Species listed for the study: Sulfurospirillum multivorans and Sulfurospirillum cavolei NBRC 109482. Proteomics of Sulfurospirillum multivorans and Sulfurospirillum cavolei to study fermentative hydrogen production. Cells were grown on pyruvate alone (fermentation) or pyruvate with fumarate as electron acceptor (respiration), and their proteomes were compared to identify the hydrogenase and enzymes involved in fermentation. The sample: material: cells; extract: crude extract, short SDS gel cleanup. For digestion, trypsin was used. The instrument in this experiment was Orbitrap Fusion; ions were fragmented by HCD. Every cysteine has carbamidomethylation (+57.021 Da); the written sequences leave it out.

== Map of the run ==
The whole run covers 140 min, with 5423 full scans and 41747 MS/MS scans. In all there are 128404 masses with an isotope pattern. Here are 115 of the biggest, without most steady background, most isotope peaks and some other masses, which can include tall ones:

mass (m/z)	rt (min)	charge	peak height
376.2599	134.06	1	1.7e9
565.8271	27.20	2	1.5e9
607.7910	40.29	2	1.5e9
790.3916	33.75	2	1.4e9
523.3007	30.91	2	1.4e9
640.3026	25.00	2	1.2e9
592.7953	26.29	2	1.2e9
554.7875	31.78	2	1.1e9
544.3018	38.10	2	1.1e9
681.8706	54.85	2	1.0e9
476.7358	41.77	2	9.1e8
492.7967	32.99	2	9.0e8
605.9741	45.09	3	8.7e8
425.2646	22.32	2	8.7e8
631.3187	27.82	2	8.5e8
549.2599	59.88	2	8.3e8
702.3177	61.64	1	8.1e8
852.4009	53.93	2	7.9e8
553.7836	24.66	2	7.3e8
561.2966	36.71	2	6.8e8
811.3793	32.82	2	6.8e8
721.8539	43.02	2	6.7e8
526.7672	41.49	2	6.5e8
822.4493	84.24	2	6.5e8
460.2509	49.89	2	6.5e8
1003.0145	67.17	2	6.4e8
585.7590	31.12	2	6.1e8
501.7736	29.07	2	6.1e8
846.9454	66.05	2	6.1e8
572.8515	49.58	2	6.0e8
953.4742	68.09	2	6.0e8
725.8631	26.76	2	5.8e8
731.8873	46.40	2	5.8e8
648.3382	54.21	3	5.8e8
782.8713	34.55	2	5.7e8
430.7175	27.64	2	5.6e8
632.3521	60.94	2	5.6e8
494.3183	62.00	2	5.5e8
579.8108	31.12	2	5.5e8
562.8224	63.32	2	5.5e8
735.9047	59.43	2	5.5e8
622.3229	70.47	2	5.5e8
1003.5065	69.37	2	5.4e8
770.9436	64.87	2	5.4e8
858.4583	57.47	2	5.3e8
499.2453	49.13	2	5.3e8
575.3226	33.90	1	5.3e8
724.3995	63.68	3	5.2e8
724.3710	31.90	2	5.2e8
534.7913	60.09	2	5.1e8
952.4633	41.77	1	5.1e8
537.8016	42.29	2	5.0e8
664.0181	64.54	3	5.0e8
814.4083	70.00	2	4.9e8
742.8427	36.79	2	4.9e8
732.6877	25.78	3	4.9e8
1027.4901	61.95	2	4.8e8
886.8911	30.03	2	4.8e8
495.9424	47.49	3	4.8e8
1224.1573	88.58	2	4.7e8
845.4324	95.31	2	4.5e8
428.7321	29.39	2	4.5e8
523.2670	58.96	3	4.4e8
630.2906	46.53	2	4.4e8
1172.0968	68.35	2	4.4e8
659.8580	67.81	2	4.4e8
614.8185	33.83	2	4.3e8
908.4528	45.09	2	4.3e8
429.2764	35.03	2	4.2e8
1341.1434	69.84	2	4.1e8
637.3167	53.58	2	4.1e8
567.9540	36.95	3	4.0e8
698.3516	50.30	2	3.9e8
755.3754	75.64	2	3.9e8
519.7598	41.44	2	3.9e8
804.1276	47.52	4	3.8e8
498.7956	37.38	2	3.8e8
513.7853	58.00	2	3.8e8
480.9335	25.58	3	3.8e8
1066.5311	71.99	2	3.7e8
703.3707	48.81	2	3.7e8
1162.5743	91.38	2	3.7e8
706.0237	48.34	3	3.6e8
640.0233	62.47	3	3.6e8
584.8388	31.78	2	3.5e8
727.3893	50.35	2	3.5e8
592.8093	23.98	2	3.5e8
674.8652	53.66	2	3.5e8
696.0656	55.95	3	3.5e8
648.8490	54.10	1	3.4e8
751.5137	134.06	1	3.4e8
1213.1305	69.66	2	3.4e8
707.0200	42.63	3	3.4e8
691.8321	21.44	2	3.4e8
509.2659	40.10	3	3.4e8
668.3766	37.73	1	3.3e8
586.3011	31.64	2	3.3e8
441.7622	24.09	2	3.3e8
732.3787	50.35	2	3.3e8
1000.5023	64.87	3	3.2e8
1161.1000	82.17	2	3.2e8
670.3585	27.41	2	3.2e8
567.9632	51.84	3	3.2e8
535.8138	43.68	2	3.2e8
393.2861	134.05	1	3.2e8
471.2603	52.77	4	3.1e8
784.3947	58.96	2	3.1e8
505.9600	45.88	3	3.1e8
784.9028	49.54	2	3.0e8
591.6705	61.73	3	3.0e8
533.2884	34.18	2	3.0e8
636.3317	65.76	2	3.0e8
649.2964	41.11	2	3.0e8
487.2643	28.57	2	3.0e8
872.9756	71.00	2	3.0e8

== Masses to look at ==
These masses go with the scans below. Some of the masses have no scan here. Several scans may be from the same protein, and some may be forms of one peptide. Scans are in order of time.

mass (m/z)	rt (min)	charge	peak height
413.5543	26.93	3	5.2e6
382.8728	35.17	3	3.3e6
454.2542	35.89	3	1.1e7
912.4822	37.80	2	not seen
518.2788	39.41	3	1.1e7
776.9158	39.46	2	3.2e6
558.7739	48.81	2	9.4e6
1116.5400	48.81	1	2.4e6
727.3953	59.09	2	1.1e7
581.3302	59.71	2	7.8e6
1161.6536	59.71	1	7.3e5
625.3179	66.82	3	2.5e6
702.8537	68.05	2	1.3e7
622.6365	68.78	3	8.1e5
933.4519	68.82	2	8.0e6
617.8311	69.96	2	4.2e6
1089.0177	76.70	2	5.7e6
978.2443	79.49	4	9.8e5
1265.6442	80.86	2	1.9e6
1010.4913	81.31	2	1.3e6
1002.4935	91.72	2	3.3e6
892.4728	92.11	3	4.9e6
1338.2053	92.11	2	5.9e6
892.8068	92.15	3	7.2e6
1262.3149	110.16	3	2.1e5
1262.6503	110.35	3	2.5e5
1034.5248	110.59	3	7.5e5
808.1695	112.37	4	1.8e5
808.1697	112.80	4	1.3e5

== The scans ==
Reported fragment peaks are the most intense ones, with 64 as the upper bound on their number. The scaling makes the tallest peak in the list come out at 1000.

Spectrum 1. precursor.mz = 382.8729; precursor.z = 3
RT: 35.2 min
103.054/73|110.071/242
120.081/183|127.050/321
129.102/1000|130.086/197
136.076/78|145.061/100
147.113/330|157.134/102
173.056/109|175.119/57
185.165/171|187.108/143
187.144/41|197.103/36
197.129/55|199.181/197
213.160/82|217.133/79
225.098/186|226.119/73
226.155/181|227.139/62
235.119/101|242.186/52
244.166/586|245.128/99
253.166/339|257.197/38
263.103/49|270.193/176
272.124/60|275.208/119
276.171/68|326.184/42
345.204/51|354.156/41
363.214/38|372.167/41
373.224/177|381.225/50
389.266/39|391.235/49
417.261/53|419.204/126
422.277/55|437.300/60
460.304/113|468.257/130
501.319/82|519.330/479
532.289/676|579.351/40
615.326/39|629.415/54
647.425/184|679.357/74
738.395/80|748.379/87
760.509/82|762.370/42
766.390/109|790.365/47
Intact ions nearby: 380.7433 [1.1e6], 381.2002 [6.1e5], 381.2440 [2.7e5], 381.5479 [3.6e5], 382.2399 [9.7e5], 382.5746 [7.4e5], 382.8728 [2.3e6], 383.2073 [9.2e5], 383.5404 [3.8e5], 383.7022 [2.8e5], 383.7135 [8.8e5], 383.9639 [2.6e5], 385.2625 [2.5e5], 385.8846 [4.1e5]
Ion assignments:
- immonium H, 110.071
- immonium F, 120.081
- y(1)-H2O, 129.102
- y(1)-NH3, 130.086
- y(1), 147.113
- y(4)-NH3 2+, 226.119
- y(2)-H2O, 226.155
- y(2)-NH3, 227.139
- y(2), 244.166
- b(2)-NH3, 253.166
- b(2), 270.193
- FSH-H2O internal, 354.156
- y(3)-H2O, 363.214
- FSH internal, 372.167
- y(3), 381.225
- a(3), 389.266
- b(3), 417.261
- RFD internal, 419.204
- y(4), 468.257
- b(4), 532.289
- y(5), 615.326
- b(5), 679.357
- a(6), 738.395
- b(6)-H2O, 748.379
- b(6), 766.390
Putative peptide: LRFDFSHPK - 0.99
Likely also present: GDVLIKPFKK (3+), giving b(2) 173.056, b(3) 272.124, y(2) 275.208, y(3) 422.277, y(4) 519.330, y(5) 647.425, y(6) 760.509

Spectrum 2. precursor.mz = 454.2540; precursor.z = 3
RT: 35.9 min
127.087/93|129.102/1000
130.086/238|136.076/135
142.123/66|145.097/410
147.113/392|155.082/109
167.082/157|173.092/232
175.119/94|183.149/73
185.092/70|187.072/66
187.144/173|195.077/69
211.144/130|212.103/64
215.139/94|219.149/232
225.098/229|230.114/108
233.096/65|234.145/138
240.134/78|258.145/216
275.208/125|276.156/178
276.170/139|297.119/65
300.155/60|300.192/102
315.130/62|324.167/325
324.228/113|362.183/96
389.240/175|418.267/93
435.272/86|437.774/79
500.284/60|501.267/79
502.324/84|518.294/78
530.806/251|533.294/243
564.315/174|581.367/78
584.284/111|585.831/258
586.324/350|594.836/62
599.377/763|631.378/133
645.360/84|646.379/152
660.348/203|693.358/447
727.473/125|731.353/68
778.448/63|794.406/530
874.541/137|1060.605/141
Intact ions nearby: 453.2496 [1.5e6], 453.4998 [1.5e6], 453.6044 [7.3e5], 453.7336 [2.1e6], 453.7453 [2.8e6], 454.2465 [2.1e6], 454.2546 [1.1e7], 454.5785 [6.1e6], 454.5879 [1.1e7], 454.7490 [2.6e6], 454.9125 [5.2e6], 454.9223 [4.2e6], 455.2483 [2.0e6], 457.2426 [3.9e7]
Ion assignments:
- y(1)-H2O, 129.102
- y(1)-NH3, 130.086
- a(2), 145.097
- y(1), 147.113
- b(2)-H2O, 155.082
- b(2), 173.092
- PL-CO internal, 183.149
- GE internal, 187.072
- PL internal, 211.144
- TQ-H2O internal, 212.103
- TQ internal, 230.114
- y(2)-H2O, 258.145
- y(2), 276.156
- FK internal, 276.170
- QGE-H2O internal, 297.119
- y(5) 2+, 300.192
- QGE internal, 315.130
- PLL internal, 324.228
- y(3), 389.240
- y(7) 2+, 437.774
- y(4), 502.324
- y(9) 2+, 530.806
- y(5)-H2O, 581.367
- y(10)-H2O 2+, 585.831
- y(10)-NH3 2+, 586.324
- y(10) 2+, 594.836
- y(5), 599.377
- y(11) 2+, 645.360
- y(6), 727.473
- y(7), 874.541
- y(9), 1060.605
Putative peptide: ATQGEFKPLLEK - 0.99
Likely also present: SHVPYFLQDKK (3+), giving b(2) 225.098, y(2) 275.208, b(3) 324.167, y(4) 518.294, b(5) 584.284, y(5) 631.378, b(6) 731.353, y(6) 778.448

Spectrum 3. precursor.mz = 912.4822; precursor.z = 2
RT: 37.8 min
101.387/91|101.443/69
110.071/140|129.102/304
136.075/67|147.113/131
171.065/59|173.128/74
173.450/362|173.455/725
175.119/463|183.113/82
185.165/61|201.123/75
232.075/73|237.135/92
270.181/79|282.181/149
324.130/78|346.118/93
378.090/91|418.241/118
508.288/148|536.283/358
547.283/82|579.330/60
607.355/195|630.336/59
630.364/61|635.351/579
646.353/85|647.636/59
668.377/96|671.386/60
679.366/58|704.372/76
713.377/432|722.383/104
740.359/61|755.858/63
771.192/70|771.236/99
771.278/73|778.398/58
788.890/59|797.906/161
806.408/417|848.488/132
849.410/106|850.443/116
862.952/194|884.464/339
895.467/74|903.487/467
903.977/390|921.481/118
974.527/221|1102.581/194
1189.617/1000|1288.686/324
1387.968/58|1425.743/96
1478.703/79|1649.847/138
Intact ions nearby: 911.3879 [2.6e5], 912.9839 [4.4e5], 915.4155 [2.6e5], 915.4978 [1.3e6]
Ion assignments:
- immonium H, 110.071
- SL-CO internal, 173.128
- y(1), 175.119
- SL-H2O internal, 183.113
- a(2), 185.165
- SL internal, 201.123
- HV internal, 237.135
- b(3), 270.181
- GEH internal, 324.130
- y(3), 418.241
- a(5), 508.288
- b(5), 536.283
- y(4), 547.283
- a(6), 607.355
- b(13)-H2O 2+, 630.336
- b(6), 635.351
- y(5), 646.353
- b(7)-H2O, 704.372
- y(13) 2+, 713.377
- b(7), 722.383
- y(15) 2+, 806.408
- b(8), 850.443
- y(16) 2+, 862.952
- y(8), 903.487
- precursor-NH3 2+, 903.977
- b(9), 921.481
- y(9), 974.527
- y(10), 1102.581
- y(11), 1189.617
- y(12), 1288.686
- y(13), 1425.743
- b(16), 1649.847
Putative peptide: VLGEHVSQAGSLVEKDR - 0.99

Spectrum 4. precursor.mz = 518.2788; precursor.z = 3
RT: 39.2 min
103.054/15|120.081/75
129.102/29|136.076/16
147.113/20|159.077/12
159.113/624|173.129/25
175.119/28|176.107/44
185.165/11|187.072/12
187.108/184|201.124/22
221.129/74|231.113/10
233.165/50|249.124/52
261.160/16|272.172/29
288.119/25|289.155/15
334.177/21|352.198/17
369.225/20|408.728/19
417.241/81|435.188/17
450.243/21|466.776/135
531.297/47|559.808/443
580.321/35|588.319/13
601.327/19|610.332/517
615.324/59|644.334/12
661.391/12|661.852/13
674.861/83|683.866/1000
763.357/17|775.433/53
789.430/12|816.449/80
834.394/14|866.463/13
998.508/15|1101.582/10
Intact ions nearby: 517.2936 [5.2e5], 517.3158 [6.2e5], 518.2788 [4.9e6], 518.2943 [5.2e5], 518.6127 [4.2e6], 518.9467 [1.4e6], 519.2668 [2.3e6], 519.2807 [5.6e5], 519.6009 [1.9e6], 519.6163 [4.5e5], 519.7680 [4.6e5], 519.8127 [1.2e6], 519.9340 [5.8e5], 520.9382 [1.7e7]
Ion assignments:
- immonium F, 120.081
- TG internal, 159.077
- a(2), 159.113
- y(1), 175.119
- GE internal, 187.072
- b(2), 187.108
- FT-CO internal, 221.129
- FT-H2O internal, 231.113
- FT internal, 249.124
- y(2), 272.172
- TGE internal, 288.119
- b(3), 334.177
- y(3)-NH3, 352.198
- y(3), 369.225
- y(7)-NH3 2+, 408.728
- y(7) 2+, 417.241
- FTGE internal, 435.188
- y(8) 2+, 466.776
- y(9) 2+, 531.297
- y(10) 2+, 559.808
- y(5), 580.321
- y(11)-H2O 2+, 601.327
- y(11) 2+, 610.332
- y(12)-H2O 2+, 674.861
- y(12) 2+, 683.866
- y(7)-NH3, 816.449
- y(10)-NH3, 1101.582
Putative peptide: SVFTGEVPRPNPPR - 0.99

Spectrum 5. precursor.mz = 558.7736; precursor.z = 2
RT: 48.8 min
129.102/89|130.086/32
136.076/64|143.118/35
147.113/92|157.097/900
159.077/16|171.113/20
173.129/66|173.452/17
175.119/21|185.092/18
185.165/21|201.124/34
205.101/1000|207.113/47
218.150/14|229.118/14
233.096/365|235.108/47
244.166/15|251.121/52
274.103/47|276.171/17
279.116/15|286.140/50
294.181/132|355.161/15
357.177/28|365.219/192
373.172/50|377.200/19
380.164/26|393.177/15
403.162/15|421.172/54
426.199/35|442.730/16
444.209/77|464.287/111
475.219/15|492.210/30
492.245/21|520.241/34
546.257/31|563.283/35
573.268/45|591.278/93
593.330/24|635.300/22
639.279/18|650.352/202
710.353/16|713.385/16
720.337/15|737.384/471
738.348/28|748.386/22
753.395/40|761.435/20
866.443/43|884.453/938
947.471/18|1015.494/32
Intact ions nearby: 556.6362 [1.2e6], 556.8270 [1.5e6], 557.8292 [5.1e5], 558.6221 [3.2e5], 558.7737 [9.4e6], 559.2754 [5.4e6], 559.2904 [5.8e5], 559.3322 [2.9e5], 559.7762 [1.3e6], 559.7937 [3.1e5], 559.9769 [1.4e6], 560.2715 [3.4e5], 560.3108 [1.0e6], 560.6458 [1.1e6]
Ion assignments:
- y(1)-H2O, 129.102
- y(1)-NH3, 130.086
- VA-CO internal, 143.118
- y(1), 147.113
- VA internal, 171.113
- EV-CO internal, 201.124
- a(2), 205.101
- FS-CO internal, 207.113
- EV internal, 229.118
- b(2), 233.096
- FS internal, 235.108
- MF-CO internal, 251.121
- SGE internal, 274.103
- y(2)-H2O, 276.171
- MF internal, 279.116
- GEV internal, 286.140
- y(2), 294.181
- GEVA internal, 357.177
- y(3), 365.219
- SGEV internal, 373.172
- b(3), 380.164
- FSGE internal, 421.172
- y(8) 2+, 442.730
- y(4), 464.287
- y(5), 593.330
- y(6), 650.352
- y(7), 737.384
- y(8)-H2O, 866.443
- y(8), 884.453
- y(9), 1015.494
Putative peptide: TMFSGEVAFK - 0.99

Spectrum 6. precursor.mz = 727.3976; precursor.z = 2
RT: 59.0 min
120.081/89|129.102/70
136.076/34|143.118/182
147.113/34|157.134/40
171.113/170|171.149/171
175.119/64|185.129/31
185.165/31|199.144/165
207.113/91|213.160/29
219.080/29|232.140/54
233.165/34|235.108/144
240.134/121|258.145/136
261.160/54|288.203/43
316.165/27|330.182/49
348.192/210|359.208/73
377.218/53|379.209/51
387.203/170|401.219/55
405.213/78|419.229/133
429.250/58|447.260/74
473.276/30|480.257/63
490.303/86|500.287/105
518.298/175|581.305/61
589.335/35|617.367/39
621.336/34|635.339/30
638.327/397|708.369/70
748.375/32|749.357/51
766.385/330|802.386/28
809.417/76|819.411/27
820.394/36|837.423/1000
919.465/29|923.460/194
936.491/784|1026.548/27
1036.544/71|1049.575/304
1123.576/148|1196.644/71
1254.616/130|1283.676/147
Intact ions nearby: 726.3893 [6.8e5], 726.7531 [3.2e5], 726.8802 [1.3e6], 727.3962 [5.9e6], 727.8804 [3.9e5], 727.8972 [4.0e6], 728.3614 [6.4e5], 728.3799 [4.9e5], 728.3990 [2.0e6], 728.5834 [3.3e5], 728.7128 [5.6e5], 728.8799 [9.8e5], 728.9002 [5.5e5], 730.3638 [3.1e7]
Ion assignments:
- immonium F, 120.081
- a(2), 143.118
- b(2), 171.113
- y(1), 175.119
- LV-CO internal, 185.165
- SF-CO internal, 207.113
- LV internal, 213.160
- y(2), 232.140
- FL-CO internal, 233.165
- SF internal, 235.108
- b(3)-H2O, 240.134
- b(3), 258.145
- FL internal, 261.160
- SFL-H2O internal, 330.182
- SFL internal, 348.192
- a(4), 377.218
- y(3), 379.209
- b(4)-H2O, 387.203
- b(4), 405.213
- VSFL internal, 447.260
- y(4), 480.257
- a(5), 490.303
- b(5)-H2O, 500.287
- b(5), 518.298
- y(5), 581.305
- b(6), 617.367
- y(6), 638.327
- y(7)-H2O, 748.375
- y(7)-NH3, 749.357
- y(7), 766.385
- y(8)-H2O, 819.411
- y(8)-NH3, 820.394
- y(8), 837.423
- y(9)-NH3, 919.465
- y(9), 936.491
- y(10), 1049.575
- y(11), 1196.644
- y(12), 1283.676
Putative peptide: AVSFLVAQGTTFGR - 0.99
Likely also present: VVMSLNTSFGEIR (2+), giving b(2) 199.144, y(2) 288.203, y(5) 621.336, y(6) 708.369, y(7) 809.417, y(8) 923.460, y(9) 1036.544, y(10) 1123.576, y(11) 1254.616

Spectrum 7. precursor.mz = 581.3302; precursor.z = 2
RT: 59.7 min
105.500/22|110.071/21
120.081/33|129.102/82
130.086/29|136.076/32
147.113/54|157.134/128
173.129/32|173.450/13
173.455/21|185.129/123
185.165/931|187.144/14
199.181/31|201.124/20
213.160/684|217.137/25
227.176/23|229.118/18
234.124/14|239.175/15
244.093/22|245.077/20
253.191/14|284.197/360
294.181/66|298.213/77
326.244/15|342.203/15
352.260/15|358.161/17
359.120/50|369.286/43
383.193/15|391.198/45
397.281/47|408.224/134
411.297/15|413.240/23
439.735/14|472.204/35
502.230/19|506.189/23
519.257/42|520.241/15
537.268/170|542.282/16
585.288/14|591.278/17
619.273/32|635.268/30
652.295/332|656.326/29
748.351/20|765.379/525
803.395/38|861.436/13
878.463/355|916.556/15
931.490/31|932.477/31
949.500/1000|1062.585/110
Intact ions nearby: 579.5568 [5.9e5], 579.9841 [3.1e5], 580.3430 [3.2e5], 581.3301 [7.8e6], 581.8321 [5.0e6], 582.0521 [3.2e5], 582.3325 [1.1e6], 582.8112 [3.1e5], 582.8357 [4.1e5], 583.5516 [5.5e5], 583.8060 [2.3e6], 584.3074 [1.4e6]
Ion assignments:
- immonium F, 120.081
- y(1)-H2O, 129.102
- y(1)-NH3, 130.086
- y(1), 147.113
- LA-CO internal, 157.134
- LA internal, 185.129
- a(2), 185.165
- LL-CO internal, 199.181
- LD-CO internal, 201.124
- b(2), 213.160
- LL internal, 227.176
- LD internal, 229.118
- EN internal, 244.093
- DE internal, 245.077
- b(3), 284.197
- y(2), 294.181
- LAL internal, 298.213
- LLD internal, 342.203
- LDE internal, 358.161
- DEN internal, 359.120
- a(4), 369.286
- y(6) 2+, 383.193
- y(3)-NH3, 391.198
- b(4), 397.281
- y(3), 408.224
- LALL internal, 411.297
- ALLD internal, 413.240
- y(7) 2+, 439.735
- LDEN internal, 472.204
- DENF internal, 506.189
- y(4)-H2O, 519.257
- y(4)-NH3, 520.241
- y(4), 537.268
- y(5)-NH3, 635.268
- y(5), 652.295
- y(6)-NH3, 748.351
- y(6), 765.379
- y(7)-NH3, 861.436
- y(7), 878.463
- y(8)-H2O, 931.490
- y(8)-NH3, 932.477
- y(8), 949.500
- y(9), 1062.585
Putative peptide: VLALLDENFK - 0.99

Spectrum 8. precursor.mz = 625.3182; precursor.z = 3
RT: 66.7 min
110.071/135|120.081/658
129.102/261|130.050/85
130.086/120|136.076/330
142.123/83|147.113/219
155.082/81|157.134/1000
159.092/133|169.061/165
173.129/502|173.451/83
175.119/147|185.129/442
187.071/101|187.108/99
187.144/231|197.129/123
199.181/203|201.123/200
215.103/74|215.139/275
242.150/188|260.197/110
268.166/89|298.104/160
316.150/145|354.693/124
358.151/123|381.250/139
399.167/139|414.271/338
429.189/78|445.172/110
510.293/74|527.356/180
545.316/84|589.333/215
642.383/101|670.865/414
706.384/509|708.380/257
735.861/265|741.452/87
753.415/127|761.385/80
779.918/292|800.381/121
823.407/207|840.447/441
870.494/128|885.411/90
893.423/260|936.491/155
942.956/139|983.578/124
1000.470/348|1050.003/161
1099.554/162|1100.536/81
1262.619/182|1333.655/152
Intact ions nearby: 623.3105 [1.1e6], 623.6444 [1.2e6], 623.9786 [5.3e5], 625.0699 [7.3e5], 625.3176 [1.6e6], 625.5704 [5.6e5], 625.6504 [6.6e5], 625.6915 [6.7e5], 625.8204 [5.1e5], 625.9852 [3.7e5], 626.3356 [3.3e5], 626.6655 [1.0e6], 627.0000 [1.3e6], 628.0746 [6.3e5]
Ion assignments:
- immonium H, 110.071
- immonium F, 120.081
- y(1)-H2O, 129.102
- y(1)-NH3, 130.086
- y(1), 147.113
- immonium W, 159.092
- y(2), 260.197
- b(3)-H2O, 298.104
- y(11)-H2O 2+, 670.865
- y(13) 2+, 779.918
Putative peptide: EDAISHAWEFVTEVLK - 0.45

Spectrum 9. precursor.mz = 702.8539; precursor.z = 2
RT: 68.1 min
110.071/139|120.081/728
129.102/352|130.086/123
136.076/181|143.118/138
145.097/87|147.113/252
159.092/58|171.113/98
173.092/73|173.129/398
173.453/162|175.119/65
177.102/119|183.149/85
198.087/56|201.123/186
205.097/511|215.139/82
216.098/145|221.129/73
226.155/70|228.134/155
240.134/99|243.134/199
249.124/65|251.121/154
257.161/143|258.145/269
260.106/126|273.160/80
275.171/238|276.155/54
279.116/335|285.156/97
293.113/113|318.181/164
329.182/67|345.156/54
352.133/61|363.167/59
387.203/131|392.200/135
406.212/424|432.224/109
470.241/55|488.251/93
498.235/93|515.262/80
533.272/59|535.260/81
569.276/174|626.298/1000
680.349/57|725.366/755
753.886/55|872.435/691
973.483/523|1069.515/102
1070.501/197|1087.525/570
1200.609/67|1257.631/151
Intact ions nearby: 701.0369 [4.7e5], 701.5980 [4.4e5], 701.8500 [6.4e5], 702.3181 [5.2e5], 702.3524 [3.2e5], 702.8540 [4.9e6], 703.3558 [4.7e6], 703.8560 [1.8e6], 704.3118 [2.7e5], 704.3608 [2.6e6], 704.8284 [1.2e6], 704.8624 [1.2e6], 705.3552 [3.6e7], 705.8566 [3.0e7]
Ion assignments:
- immonium F, 120.081
- y(1)-H2O, 129.102
- y(1)-NH3, 130.086
- immonium Y, 136.076
- GL-CO internal, 143.118
- y(1), 147.113
- GL internal, 171.113
- a(2), 177.102
- NT-H2O internal, 198.087
- b(2), 205.097
- NT internal, 216.098
- TF-CO internal, 221.129
- LN internal, 228.134
- TF internal, 249.124
- y(2)-H2O, 257.161
- y(2)-NH3, 258.145
- MQ internal, 260.106
- y(2), 275.171
- GLN internal, 285.156
- b(3), 318.181
- LNT internal, 329.182
- NTF-H2O internal, 345.156
- GYM internal, 352.133
- NTF internal, 363.167
- y(3), 406.212
- b(4), 432.224
- b(5)-H2O, 515.262
- b(5), 533.272
- y(9)-H2O 2+, 535.260
- y(4), 569.276
- y(5), 626.298
- y(6), 725.366
- y(7), 872.435
- y(8), 973.483
- y(9)-H2O, 1069.515
- y(9)-NH3, 1070.501
- y(9), 1087.525
- y(10), 1200.609
- y(11), 1257.631
Putative peptide: FGLNTFVGYMQK - 0.99

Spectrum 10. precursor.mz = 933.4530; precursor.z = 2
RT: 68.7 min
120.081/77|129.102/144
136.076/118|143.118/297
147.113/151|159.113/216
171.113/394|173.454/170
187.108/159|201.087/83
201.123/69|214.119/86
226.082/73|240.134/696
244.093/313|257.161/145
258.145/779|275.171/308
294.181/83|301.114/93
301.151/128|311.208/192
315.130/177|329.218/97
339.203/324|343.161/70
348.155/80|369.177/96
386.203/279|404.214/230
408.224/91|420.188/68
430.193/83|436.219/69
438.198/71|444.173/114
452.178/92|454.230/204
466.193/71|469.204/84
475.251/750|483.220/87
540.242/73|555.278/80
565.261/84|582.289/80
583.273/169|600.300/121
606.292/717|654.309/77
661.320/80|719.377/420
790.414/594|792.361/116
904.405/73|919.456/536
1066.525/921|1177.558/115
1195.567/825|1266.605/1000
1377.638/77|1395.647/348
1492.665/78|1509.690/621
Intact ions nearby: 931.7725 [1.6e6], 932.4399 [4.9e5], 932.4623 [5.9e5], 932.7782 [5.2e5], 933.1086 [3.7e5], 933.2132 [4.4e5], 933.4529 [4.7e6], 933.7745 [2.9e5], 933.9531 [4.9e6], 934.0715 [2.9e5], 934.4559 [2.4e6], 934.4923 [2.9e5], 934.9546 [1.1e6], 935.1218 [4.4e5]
Ion assignments:
- immonium F, 120.081
- y(1)-H2O, 129.102
- a(2), 143.118
- y(1), 147.113
- SV-CO internal, 159.113
- b(2), 171.113
- SV internal, 187.108
- EA internal, 201.087
- LS internal, 201.123
- VN internal, 214.119
- NE-H2O internal, 226.082
- b(3)-H2O, 240.134
- NE internal, 244.093
- y(2)-H2O, 257.161
- b(3), 258.145
- y(2), 275.171
- SVN internal, 301.151
- NEA internal, 315.130
- b(4)-H2O, 339.203
- VNE internal, 343.161
- AEF internal, 348.155
- y(3)-H2O, 386.203
- y(3), 404.214
- SVNE internal, 430.193
- NEAE internal, 444.173
- b(5)-NH3, 454.230
- y(4), 475.251
- b(6)-H2O, 582.289
- b(6)-NH3, 583.273
- b(6), 600.300
- y(5), 606.292
- b(7)-NH3, 654.309
- y(6), 719.377
- y(7), 790.414
- y(8), 919.456
- y(9), 1066.525
- y(10)-H2O, 1177.558
- y(10), 1195.567
- y(11), 1266.605
- y(12)-H2O, 1377.638
- y(12), 1395.647
- y(13)-NH3, 1492.665
- y(13), 1509.690
Putative peptide: GLSVNEAEFEALMAEQK - 0.99

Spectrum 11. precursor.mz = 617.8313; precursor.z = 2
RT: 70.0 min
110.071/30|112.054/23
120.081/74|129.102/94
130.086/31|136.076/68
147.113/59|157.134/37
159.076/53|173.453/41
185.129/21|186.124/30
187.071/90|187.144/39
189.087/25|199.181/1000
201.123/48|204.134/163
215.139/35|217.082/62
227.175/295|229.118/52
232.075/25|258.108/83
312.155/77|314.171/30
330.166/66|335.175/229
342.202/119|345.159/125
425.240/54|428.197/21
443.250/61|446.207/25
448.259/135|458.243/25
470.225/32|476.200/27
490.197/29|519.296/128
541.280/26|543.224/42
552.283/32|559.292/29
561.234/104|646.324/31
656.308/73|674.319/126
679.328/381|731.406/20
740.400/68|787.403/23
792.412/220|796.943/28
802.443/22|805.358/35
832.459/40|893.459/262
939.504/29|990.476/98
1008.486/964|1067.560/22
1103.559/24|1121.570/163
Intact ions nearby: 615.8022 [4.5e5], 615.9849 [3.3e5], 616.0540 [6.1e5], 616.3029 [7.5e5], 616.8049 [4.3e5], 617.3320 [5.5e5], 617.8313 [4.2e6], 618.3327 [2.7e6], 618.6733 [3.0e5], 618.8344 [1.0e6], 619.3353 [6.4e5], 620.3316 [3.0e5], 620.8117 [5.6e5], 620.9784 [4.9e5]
Ion assignments:
- y(1)-H2O, 129.102
- y(1)-NH3, 130.086
- y(1), 147.113
- AL-CO internal, 157.134
- AL internal, 185.129
- y(2)-H2O, 186.124
- TL-CO internal, 187.144
- DT-CO internal, 189.087
- a(2), 199.181
- LD-CO internal, 201.123
- y(2), 204.134
- TL internal, 215.139
- DT internal, 217.082
- b(2), 227.175
- LD internal, 229.118
- CA internal, 232.075
- LDT-H2O internal, 312.155
- LDT internal, 330.166
- y(3), 335.175
- b(3), 342.202
- LCA internal, 345.159
- b(4)-H2O, 425.240
- b(4), 443.250
- TLCA internal, 446.207
- y(4), 448.259
- LCAL internal, 458.243
- CALM internal, 476.200
- DTLC internal, 490.197
- y(5), 519.296
- y(10)-H2O 2+, 552.283
- y(6), 679.328
- b(7), 787.403
- y(7), 792.412
- y(8), 893.459
- y(9)-H2O, 990.476
- y(9), 1008.486
- y(10)-H2O, 1103.559
- y(10), 1121.570
Putative peptide: LLDTLCALMGK - 0.99

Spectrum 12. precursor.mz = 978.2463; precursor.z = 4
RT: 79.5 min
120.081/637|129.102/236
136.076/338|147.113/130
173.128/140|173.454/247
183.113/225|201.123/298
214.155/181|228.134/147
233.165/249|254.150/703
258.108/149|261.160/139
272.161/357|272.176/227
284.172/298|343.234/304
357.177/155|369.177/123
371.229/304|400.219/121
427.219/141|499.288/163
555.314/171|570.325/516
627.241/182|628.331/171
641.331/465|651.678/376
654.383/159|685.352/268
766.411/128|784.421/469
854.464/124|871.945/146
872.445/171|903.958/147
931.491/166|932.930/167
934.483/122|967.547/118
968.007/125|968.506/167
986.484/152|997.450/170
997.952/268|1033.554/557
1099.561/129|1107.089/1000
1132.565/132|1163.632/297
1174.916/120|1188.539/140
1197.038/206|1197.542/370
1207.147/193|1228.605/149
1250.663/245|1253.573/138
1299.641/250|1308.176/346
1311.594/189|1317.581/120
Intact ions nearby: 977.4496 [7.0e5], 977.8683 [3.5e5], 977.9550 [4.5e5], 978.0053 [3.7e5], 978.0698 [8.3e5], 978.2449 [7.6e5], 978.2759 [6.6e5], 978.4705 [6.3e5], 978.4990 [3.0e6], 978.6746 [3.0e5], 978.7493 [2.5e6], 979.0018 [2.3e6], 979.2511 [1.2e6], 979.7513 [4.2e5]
Ion assignments:
- immonium F, 120.081
- y(1)-H2O, 129.102
- immonium Y, 136.076
- y(1), 147.113
- a(2), 173.128
- b(2)-H2O, 183.113
- b(2), 201.123
- VQ internal, 228.134
- LF-CO internal, 233.165
- b(3)-H2O, 254.150
- QE internal, 258.108
- LF internal, 261.160
- b(3), 272.161
- a(4), 343.234
- VQE internal, 357.177
- b(4), 371.229
- TAVQ internal, 400.219
- PLTD internal, 427.219
- b(5), 499.288
- PLTDK internal, 555.314
- b(6), 628.331
- y(5), 641.331
- y(17) 3+, 651.678
- PLTDKV internal, 654.383
- b(7), 685.352
- b(8)-H2O, 766.411
- b(8), 784.421
- y(15) 2+, 871.945
- y(23) 3+, 872.445
- b(9), 931.491
- y(17)-H2O 2+, 968.007
- y(17)-NH3 2+, 968.506
- y(8), 986.484
- y(18) 2+, 1033.554
- y(9), 1099.561
- y(19) 2+, 1107.089
- b(11), 1132.565
- y(20) 2+, 1163.632
- y(21) 2+, 1207.147
- y(10), 1228.605
- y(22) 2+, 1250.663
- y(11), 1299.641
- y(23) 2+, 1308.176
Putative peptide: VTAVQEGVFSNYDSSLFIPLTDKVAELCGKPYAYK - 0.99

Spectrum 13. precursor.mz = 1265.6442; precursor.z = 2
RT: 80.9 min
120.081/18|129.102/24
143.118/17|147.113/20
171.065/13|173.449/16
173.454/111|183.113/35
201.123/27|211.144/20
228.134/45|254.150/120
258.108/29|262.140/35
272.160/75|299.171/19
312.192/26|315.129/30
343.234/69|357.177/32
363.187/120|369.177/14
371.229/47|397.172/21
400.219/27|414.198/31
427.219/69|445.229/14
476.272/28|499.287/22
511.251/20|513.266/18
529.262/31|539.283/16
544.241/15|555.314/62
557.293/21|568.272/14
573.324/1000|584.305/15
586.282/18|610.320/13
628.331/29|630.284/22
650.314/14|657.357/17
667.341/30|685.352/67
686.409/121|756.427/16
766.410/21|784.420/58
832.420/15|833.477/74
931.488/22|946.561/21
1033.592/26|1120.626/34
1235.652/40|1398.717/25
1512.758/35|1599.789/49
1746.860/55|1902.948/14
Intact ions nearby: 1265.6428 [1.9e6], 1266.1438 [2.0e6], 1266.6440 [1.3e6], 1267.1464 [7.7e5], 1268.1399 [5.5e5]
Relative to scan 12, the neutral mass is about 1379.68 Da lighter. The peaks in common include that scan's b(3), b(4), b(5), b(6), b(7), b(8), b(9) and y(1).
Ion assignments:
- immonium F, 120.081
- y(1)-H2O, 129.102
- y(1), 147.113
- b(2)-H2O, 183.113
- b(2), 201.123
- IP internal, 211.144
- VQ internal, 228.134
- b(3)-H2O, 254.150
- QE internal, 258.108
- y(2), 262.140
- b(3), 272.160
- AVQ internal, 299.171
- PLT internal, 312.192
- QEG internal, 315.129
- a(4), 343.234
- VQE internal, 357.177
- y(3), 363.187
- b(4), 371.229
- TAVQ internal, 400.219
- VQEG internal, 414.198
- PLTD internal, 427.219
- y(4), 476.272
- b(5), 499.287
- y(5)-H2O, 555.314
- y(5), 573.324
- b(6)-H2O, 610.320
- b(6), 628.331
- a(7), 657.357
- b(7)-H2O, 667.341
- b(7), 685.352
- y(6), 686.409
- a(8), 756.427
- b(8)-H2O, 766.410
- b(8), 784.420
- y(7), 833.477
- b(9), 931.488
- y(8), 946.561
- y(9), 1033.592
- y(10), 1120.626
- y(11), 1235.652
- y(12), 1398.717
- y(13), 1512.758
- y(14), 1599.789
- y(15), 1746.860
- y(17), 1902.948
Putative peptide: VTAVQEGVFSNYDSSLFIPLTDK - 0.99

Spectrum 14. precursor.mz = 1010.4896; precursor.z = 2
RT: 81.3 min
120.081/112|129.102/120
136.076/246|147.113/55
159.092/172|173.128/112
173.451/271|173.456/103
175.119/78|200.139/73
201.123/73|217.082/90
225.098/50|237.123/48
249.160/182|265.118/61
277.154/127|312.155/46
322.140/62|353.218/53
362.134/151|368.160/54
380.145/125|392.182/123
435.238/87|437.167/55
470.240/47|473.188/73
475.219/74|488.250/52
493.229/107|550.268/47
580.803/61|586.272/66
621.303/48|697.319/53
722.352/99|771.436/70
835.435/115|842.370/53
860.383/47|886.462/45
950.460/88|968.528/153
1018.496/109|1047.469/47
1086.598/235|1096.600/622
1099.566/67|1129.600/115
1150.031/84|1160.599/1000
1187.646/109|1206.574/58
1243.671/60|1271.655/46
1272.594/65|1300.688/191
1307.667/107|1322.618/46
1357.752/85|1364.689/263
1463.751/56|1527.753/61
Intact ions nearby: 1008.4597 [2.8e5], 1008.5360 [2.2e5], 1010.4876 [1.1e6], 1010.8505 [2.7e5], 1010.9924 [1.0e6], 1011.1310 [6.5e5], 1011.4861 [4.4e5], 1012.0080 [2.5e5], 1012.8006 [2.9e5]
Ion assignments:
- immonium F, 120.081
- immonium Y, 136.076
- y(1), 175.119
- DT internal, 217.082
- TY-CO internal, 237.123
- a(2), 249.160
- TY internal, 265.118
- b(2), 277.154
- TYG internal, 322.140
- YDT-H2O internal, 362.134
- YGF internal, 368.160
- YDT internal, 380.145
- b(3), 392.182
- y(3), 435.238
- DTYG internal, 437.167
- b(4)-H2O, 475.219
- b(4), 493.229
- y(4), 550.268
- y(10) 2+, 580.803
- y(5), 621.303
- y(6), 722.352
- y(7)-CH4SO, 771.436
- y(7), 835.435
- b(7)-H2O, 842.370
- b(7), 860.383
- y(8)-CH4SO, 886.462
- y(8), 950.460
- y(10)-CH4SO, 1096.600
- y(10), 1160.599
- y(11)-CH4SO, 1243.671
- y(12)-CH4SO, 1300.688
- y(11), 1307.667
- y(12), 1364.689
- y(13)-CH4SO, 1463.751
- y(13), 1527.753
Putative peptide: LYDTYGFPLDLTADM(ox)LR - 0.99

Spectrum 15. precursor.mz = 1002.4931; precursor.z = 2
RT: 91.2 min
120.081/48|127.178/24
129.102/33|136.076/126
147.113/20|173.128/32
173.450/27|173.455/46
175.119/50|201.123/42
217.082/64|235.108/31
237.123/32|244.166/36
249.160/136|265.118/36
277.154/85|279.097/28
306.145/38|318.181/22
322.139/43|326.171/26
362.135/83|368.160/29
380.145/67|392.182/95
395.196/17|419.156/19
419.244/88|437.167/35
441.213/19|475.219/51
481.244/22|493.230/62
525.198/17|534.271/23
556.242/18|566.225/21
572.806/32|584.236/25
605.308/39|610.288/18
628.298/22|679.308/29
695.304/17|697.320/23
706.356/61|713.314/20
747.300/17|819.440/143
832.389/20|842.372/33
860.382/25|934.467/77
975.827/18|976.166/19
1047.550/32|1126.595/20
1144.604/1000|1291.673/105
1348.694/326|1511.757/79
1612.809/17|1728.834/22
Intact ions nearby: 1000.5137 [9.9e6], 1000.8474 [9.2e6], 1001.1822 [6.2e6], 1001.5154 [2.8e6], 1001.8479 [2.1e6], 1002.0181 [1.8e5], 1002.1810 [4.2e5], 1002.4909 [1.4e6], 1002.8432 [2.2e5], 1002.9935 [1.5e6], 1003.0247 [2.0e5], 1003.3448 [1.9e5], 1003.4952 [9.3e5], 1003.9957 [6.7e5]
Compared with scan 14, the neutral mass is about 15.99 Da lighter. Recurring here: scan 14's b(2), b(3), b(4), b(7) and y(1). Shifted by that mass: that scan's y(3) to 419.244, y(4) to 534.271, y(5) to 605.308, y(6) to 706.356, y(7) to 819.440.
Ion assignments:
- immonium F, 120.081
- immonium Y, 136.076
- y(1), 175.119
- DT internal, 217.082
- TY-CO internal, 237.123
- a(2), 249.160
- TY internal, 265.118
- b(2), 277.154
- YD internal, 279.097
- TYG internal, 322.139
- PLD internal, 326.171
- YDT-H2O internal, 362.135
- YGF internal, 368.160
- YDT internal, 380.145
- b(3), 392.182
- y(3), 419.244
- DTYG internal, 437.167
- b(4)-H2O, 475.219
- b(4), 493.230
- y(4), 534.271
- y(10) 2+, 572.806
- y(5), 605.308
- b(6)-H2O, 695.304
- y(6), 706.356
- b(6), 713.314
- y(7), 819.440
- a(7), 832.389
- b(7)-H2O, 842.372
- b(7), 860.382
- y(8), 934.467
- y(9), 1047.550
- y(10)-H2O, 1126.595
- y(10), 1144.604
- y(11), 1291.673
- y(12), 1348.694
- y(13), 1511.757
- y(14), 1612.809
Putative peptide: LYDTYGFPLDLTADMLR - 0.99

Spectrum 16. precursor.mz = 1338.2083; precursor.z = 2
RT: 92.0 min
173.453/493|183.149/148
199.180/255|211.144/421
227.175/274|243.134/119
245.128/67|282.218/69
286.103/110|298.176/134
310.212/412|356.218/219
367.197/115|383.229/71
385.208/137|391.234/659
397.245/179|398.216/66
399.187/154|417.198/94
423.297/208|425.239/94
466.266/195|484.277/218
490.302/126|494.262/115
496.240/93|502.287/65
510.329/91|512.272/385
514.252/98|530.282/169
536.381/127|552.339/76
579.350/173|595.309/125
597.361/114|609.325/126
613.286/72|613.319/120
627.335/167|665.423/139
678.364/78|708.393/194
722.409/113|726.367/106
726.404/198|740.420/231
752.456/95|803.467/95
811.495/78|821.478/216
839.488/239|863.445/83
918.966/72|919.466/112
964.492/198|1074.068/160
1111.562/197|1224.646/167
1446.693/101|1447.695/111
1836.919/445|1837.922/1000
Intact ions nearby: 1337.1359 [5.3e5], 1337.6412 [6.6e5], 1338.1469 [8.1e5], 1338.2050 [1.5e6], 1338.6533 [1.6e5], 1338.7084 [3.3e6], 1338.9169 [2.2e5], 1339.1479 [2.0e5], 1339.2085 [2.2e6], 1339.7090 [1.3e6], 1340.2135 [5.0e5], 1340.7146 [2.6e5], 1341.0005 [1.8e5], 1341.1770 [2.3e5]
Ion assignments:
- a(2), 199.180
- b(2), 227.175
- SPL internal, 298.176
- PLV internal, 310.212
- b(3), 356.218
- SSPL internal, 385.208
- y(3), 391.234
- SPLV internal, 397.245
- IESS internal, 417.198
- b(4)-H2O, 425.239
- y(4), 490.302
- a(5), 502.287
- b(5)-H2O, 512.272
- b(5), 530.282
- b(6)-H2O, 609.325
- PDDATL internal, 613.286
- b(6), 627.335
- y(6), 678.364
- b(7)-H2O, 722.409
- b(7), 740.420
- a(8), 811.495
- b(8)-H2O, 821.478
- b(8), 839.488
- y(8), 863.445
- y(17) 2+, 918.966
- y(17) 2+ iso1, 919.466
- y(9), 964.492
- y(10), 1111.562
- y(11), 1224.646
- y(17), 1836.919
Putative peptide: IIESSPLVPDDATLLFTNAGMVPFK - 0.99

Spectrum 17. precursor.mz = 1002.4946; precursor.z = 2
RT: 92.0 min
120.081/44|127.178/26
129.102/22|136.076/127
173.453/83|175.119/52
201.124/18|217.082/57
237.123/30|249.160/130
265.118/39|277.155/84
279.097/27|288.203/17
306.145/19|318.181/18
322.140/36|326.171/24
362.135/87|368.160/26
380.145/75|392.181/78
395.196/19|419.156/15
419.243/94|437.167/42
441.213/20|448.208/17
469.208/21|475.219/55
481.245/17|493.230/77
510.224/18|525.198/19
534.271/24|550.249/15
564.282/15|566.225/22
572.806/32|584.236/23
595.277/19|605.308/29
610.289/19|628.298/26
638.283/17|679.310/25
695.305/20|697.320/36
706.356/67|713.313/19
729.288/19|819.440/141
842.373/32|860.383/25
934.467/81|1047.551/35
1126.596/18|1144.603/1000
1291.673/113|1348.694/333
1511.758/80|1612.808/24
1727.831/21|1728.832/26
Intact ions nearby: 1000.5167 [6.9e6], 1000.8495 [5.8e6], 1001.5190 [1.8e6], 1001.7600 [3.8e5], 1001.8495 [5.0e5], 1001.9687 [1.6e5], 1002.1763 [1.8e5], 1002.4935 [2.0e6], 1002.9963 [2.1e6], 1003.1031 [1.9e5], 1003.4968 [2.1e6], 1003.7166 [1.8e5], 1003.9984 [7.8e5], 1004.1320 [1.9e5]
The same precursor as scan 15. The peaks in common include scan 15's y(8), y(9), y(10), y(10) 2+, y(11), y(12), y(13) and y(14).
Ion assignments:
- immonium F, 120.081
- immonium Y, 136.076
- y(1), 175.119
- DT internal, 217.082
- TY-CO internal, 237.123
- a(2), 249.160
- TY internal, 265.118
- b(2), 277.155
- YD internal, 279.097
- y(2), 288.203
- TYG internal, 322.140
- PLD internal, 326.171
- YDT-H2O internal, 362.135
- YGF internal, 368.160
- YDT internal, 380.145
- b(3), 392.181
- TADM internal, 419.156
- y(3), 419.243
- DTYG internal, 437.167
- TYGF internal, 469.208
- b(4)-H2O, 475.219
- b(4), 493.230
- y(4), 534.271
- y(10) 2+, 572.806
- y(5), 605.308
- b(5)-H2O, 638.283
- b(6)-H2O, 695.305
- y(6), 706.356
- b(6), 713.313
- y(7), 819.440
- b(7)-H2O, 842.373
- b(7), 860.383
- y(8), 934.467
- y(9), 1047.551
- y(10)-H2O, 1126.596
- y(10), 1144.603
- y(11), 1291.673
- y(12), 1348.694
- y(13), 1511.758
- y(14), 1612.808
- y(15), 1727.831
- y(15) iso1, 1728.832
Putative peptide: LYDTYGFPLDLTADMLR - 0.99

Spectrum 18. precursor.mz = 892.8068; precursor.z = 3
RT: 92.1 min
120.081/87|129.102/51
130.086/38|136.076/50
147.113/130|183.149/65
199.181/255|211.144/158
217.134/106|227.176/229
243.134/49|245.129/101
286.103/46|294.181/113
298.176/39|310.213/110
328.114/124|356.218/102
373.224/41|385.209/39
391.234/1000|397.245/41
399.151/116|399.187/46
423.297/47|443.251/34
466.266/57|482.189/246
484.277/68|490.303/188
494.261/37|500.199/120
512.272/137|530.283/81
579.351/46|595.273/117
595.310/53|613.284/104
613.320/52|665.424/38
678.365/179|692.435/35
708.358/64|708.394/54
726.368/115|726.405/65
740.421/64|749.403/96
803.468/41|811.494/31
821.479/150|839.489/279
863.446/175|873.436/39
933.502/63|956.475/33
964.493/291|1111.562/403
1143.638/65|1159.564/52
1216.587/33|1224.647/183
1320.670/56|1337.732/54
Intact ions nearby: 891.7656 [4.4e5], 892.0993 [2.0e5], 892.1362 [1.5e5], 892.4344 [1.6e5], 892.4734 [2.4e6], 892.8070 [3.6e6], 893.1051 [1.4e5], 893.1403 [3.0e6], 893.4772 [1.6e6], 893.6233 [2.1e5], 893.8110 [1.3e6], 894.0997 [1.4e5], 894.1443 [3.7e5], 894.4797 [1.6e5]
Ion assignments:
- immonium F, 120.081
- y(1)-H2O, 129.102
- y(1)-NH3, 130.086
- y(1), 147.113
- PL-CO internal, 183.149
- a(2), 199.181
- PL internal, 211.144
- PF-CO internal, 217.134
- b(2), 227.176
- IE internal, 243.134
- PF internal, 245.129
- y(2), 294.181
- SPL internal, 298.176
- PLV internal, 310.213
- PDD internal, 328.114
- b(3), 356.218
- y(3)-H2O, 373.224
- SSPL internal, 385.209
- y(3), 391.234
- SPLV internal, 397.245
- PDDA internal, 399.151
- b(4), 443.251
- y(4), 490.303
- PDDAT internal, 500.199
- b(5)-H2O, 512.272
- b(5), 530.283
- PDDATL internal, 613.284
- y(6), 678.365
- b(7), 740.421
- y(7), 749.403
- a(8), 811.494
- b(8)-H2O, 821.479
- b(8), 839.489
- y(8), 863.446
- y(9), 964.493
- y(10), 1111.562
- y(11), 1224.647
- b(13)-H2O, 1320.670
- y(12), 1337.732
Putative peptide: IIESSPLVPDDATLLFTNAGMVPFK selected as M+1 - 0.99

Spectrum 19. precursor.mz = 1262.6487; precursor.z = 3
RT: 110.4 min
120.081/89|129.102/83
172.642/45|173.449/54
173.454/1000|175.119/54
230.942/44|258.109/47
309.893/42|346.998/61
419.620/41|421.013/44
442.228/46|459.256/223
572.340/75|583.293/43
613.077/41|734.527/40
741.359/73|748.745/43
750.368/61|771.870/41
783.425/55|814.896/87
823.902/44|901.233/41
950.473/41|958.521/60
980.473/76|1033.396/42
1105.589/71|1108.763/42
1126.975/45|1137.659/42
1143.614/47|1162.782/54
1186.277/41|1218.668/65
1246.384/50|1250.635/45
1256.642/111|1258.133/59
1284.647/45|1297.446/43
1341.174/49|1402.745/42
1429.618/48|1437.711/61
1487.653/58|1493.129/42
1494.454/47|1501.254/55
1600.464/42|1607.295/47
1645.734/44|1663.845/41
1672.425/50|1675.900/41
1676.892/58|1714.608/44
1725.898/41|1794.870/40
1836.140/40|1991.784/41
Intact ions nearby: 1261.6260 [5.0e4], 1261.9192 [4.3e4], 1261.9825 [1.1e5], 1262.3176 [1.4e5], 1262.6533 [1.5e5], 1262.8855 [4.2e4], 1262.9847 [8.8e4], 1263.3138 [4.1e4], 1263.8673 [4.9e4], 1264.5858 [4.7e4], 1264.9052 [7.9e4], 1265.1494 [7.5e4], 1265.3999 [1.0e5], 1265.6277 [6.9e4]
Ion assignments:
- immonium F, 120.081
- y(1)-H2O, 129.102
- y(4)-NH3, 442.228
- y(4), 459.256
- y(5), 572.340
- b(13)-H2O 2+, 741.359
- b(13) 2+, 750.368
- b(7), 783.425
- b(14)-H2O 2+, 814.896
- b(14) 2+, 823.902
- y(8), 958.521
- y(9), 1105.589
- y(10), 1218.668
- y(26) 2+, 1501.254
- y(15), 1675.900
- y(15) iso1, 1676.892
Putative peptide: EVIAEQIKNEEESFFTTIASGLELFEKELPNTK selected as M+2 - 0.90

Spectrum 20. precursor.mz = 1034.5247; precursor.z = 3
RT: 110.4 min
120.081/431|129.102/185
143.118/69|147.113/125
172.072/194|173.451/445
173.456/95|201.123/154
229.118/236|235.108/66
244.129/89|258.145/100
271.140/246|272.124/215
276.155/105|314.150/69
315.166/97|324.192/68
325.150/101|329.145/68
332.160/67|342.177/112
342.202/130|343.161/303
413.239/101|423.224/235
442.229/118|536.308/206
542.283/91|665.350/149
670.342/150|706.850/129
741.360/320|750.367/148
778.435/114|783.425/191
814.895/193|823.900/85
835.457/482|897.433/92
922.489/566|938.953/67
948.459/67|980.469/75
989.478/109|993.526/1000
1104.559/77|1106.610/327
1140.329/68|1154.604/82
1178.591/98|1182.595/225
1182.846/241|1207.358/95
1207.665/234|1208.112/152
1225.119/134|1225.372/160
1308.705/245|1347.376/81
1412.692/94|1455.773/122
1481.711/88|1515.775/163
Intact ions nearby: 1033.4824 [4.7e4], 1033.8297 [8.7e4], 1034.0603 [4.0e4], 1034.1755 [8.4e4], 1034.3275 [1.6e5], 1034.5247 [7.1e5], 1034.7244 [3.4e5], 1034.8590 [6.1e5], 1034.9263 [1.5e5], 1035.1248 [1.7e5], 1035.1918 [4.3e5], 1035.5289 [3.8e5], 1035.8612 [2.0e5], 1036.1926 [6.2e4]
Ion assignments:
- immonium F, 120.081
- y(1)-H2O, 129.102
- y(1), 147.113
- a(2), 201.123
- b(2), 229.118
- SF internal, 235.108
- y(2)-H2O, 258.145
- y(2), 276.155
- b(3)-H2O, 324.192
- AEQ internal, 329.145
- b(3), 342.202
- b(4), 413.239
- y(3), 423.224
- IAEQ internal, 442.229
- y(4), 536.308
- b(5), 542.283
- y(5), 665.350
- b(6), 670.342
- b(12) 2+, 706.850
- b(13)-H2O 2+, 741.360
- b(13) 2+, 750.367
- y(6), 778.435
- b(7), 783.425
- b(14)-H2O 2+, 814.895
- b(14) 2+, 823.900
- y(7), 835.457
- b(15) 2+, 897.433
- y(8), 922.489
- b(16)-H2O 2+, 938.953
- b(17)-H2O 2+, 989.478
- y(9), 993.526
- y(10), 1106.610
- b(10), 1154.604
- y(11), 1207.665
- y(21)-NH3 2+, 1208.112
- y(12), 1308.705
- b(12), 1412.692
- y(13), 1455.773
- b(13)-H2O, 1481.711
Putative peptide: EVIAEQIKNEEESFFTTIASGLELFEK - 0.99

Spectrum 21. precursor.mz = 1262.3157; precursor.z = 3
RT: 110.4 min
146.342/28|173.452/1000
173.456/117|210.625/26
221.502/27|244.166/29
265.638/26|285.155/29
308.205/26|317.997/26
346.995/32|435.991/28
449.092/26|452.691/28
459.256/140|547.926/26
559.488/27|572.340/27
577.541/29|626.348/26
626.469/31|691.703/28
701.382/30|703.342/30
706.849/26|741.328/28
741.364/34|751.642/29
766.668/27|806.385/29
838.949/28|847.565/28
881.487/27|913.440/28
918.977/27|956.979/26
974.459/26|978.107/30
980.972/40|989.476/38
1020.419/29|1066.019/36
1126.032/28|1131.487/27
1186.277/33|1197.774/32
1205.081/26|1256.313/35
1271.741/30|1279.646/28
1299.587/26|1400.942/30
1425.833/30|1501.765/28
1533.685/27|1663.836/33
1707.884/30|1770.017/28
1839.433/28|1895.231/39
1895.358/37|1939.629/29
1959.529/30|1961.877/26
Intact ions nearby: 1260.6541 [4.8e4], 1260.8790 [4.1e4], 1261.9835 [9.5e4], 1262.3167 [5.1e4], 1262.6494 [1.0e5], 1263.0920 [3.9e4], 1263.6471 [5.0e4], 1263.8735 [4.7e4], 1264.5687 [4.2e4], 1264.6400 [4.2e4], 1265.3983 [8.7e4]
Ion assignments:
- y(4), 459.256
- y(5), 572.340
- y(6), 701.382
- b(12) 2+, 706.849
- b(13)-H2O 2+, 741.364
- b(17)-H2O 2+, 989.476
- precursor-NH3 3+, 1256.313
Putative peptide: EVIAEQIKNEEESFFTTIASGLELFEKELPNTK selected as M+1 - 0.60

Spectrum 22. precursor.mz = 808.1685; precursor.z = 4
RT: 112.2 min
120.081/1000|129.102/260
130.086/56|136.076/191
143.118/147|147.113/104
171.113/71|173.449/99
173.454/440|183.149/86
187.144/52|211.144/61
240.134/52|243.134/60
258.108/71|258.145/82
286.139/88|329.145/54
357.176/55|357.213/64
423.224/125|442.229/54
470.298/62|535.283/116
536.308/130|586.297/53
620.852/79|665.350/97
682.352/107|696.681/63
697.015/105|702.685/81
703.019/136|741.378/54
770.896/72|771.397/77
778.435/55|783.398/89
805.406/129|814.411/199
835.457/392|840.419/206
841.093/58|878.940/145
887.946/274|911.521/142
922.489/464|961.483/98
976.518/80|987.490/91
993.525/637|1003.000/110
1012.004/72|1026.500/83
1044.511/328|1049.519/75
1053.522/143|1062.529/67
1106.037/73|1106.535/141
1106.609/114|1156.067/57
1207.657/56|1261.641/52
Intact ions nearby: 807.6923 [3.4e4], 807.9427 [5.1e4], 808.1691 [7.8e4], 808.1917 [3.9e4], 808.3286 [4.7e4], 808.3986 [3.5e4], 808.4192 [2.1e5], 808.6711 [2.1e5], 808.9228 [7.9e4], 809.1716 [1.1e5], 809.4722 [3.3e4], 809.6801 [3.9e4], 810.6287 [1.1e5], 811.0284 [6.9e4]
Against scan 20, the neutral mass is about 128.09 Da heavier. Recurring here: scan 20's y(4), y(5), y(6), y(7), y(8), y(9), y(10) and y(11). Moved by the same mass, divided by the ion's charge: scan 20's b(2) to 357.213 (b(3) here), b(3) to 470.298 (b(4) here), b(7) to 911.521 (b(8) here), b(12) 2+ to 770.896 (b(13) 2+ here), b(13) 2+ to 814.411 (b(14) 2+ here).
Ion assignments:
- immonium F, 120.081
- y(1)-H2O, 129.102
- y(1)-NH3, 130.086
- GL-CO internal, 143.118
- y(1), 147.113
- GL internal, 171.113
- b(2)-H2O, 240.134
- LE internal, 243.134
- EQ internal, 258.108
- b(2), 258.145
- AEQ internal, 329.145
- b(3), 357.213
- y(3), 423.224
- IAEQ internal, 442.229
- b(4), 470.298
- y(4), 536.308
- y(5), 665.350
- b(13) 2+, 770.896
- b(13) 2+ iso1, 771.397
- y(6), 778.435
- b(14)-H2O 2+, 805.406
- b(14) 2+, 814.411
- y(7), 835.457
- b(15)-H2O 2+, 878.940
- b(15) 2+, 887.946
- b(8), 911.521
- y(8), 922.489
- b(16) 2+, 961.483
- y(9), 993.525
- b(17)-H2O 2+, 1003.000
- b(17) 2+, 1012.004
- b(18)-H2O 2+, 1053.522
- b(18) 2+, 1062.529
- y(10), 1106.609
- y(11), 1207.657
Putative peptide: KEVIAEQIKNEEESFFTTIASGLELFEK - 0.99

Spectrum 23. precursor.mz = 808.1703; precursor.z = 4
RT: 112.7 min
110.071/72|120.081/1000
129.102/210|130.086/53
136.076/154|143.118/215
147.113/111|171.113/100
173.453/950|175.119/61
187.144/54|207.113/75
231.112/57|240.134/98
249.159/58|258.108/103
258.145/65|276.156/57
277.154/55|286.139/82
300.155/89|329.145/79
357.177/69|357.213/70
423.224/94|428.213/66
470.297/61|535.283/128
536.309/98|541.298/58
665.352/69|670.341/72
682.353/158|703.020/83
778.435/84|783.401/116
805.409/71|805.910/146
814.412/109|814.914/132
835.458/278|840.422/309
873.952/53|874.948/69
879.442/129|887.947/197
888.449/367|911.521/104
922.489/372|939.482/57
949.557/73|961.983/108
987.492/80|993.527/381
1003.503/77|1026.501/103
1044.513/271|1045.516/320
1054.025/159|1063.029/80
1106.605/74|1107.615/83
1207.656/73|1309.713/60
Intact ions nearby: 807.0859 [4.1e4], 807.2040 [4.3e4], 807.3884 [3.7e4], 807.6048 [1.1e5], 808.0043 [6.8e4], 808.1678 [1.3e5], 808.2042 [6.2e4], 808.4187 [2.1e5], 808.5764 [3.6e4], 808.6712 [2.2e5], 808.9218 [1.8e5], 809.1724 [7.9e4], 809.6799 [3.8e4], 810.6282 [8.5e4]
Same precursor as scan 22 and at about the same time. Shared peaks include that scan's y(4), y(5), y(6), y(7), y(8), y(9), y(10) and y(11).
Ion assignments:
- immonium F, 120.081
- y(1)-H2O, 129.102
- y(1)-NH3, 130.086
- GL-CO internal, 143.118
- y(1), 147.113
- GL internal, 171.113
- b(2)-H2O, 240.134
- EQ internal, 258.108
- b(2), 258.145
- y(2), 276.156
- GLE internal, 300.155
- AEQ internal, 329.145
- b(3), 357.213
- y(3), 423.224
- b(4), 470.297
- y(4), 536.309
- y(5), 665.352
- y(6), 778.435
- b(14)-H2O 2+, 805.409
- b(14) 2+, 814.412
- b(14) 2+ iso1, 814.914
- y(7), 835.458
- b(15)-NH3 2+, 879.442
- b(15) 2+, 887.947
- b(15) 2+ iso1, 888.449
- b(8), 911.521
- y(8), 922.489
- y(9), 993.527
- b(18)-NH3 2+, 1054.025
- y(10), 1106.605
- y(10) iso1, 1107.615
- y(11), 1207.656
Putative peptide: KEVIAEQIKNEEESFFTTIASGLELFEK - 0.99

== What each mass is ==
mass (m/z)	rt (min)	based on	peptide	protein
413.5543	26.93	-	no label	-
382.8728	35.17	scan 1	LRFDFSHPK	alaS
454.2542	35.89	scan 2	ATQGEFKPLLEK	alaS
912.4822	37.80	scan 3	VLGEHVSQAGSLVEKDR	alaS
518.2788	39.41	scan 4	SVFTGEVPRPNPPR	alaS
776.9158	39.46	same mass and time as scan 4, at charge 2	SVFTGEVPRPNPPR	alaS
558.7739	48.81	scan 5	TMFSGEVAFK	alaS
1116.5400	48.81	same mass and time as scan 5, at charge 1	TMFSGEVAFK	alaS
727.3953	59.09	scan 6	AVSFLVAQGTTFGR	alaS
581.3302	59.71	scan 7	VLALLDENFK	alaS
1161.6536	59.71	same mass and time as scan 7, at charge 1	VLALLDENFK	alaS
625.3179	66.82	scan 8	EDAISHAWEFVTEVLK (only a guess)	a variant or close relative of alaS, if the peptide is right
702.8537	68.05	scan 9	FGLNTFVGYMQK	alaS
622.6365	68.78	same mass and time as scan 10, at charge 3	GLSVNEAEFEALMAEQK	alaS
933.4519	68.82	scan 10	GLSVNEAEFEALMAEQK	alaS
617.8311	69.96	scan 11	LLDTLCALMGK	alaS
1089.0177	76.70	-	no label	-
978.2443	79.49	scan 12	VTAVQEGVFSNYDSSLFIPLTDKVAELCGKPYAYK	alaS
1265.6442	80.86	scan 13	VTAVQEGVFSNYDSSLFIPLTDK	alaS
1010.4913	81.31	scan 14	LYDTYGFPLDLTADM(ox)LR	alaS
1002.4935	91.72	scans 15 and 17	LYDTYGFPLDLTADMLR	alaS
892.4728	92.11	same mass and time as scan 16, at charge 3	IIESSPLVPDDATLLFTNAGMVPFK	alaS
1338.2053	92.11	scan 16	IIESSPLVPDDATLLFTNAGMVPFK	alaS
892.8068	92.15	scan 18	IIESSPLVPDDATLLFTNAGMVPFK selected as M+1	alaS
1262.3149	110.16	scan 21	EVIAEQIKNEEESFFTTIASGLELFEKELPNTK selected as M+1 (uncertain)	alaS, if the peptide is right
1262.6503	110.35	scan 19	EVIAEQIKNEEESFFTTIASGLELFEKELPNTK selected as M+2	alaS
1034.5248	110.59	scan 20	EVIAEQIKNEEESFFTTIASGLELFEK	alaS
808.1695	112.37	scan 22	KEVIAEQIKNEEESFFTTIASGLELFEK	alaS
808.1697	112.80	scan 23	KEVIAEQIKNEEESFFTTIASGLELFEK	alaS

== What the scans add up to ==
- Scans 1, 2, 3, 4, 5, 6, 7, 9, 10, 11, 12, 13, 14, 15, 16, 17, 18, 19, 20, 22 and 23: 17 peptides of Alanine--tRNA ligase (alaS, A0AA86AMV1). These scans cover residues 18-56, 228-262, 276-289, 320-330, 339-399, 402-418, 432-455, 461-470 and 562-587 of its 848 residues. Scans 8 and 21 may belong here too.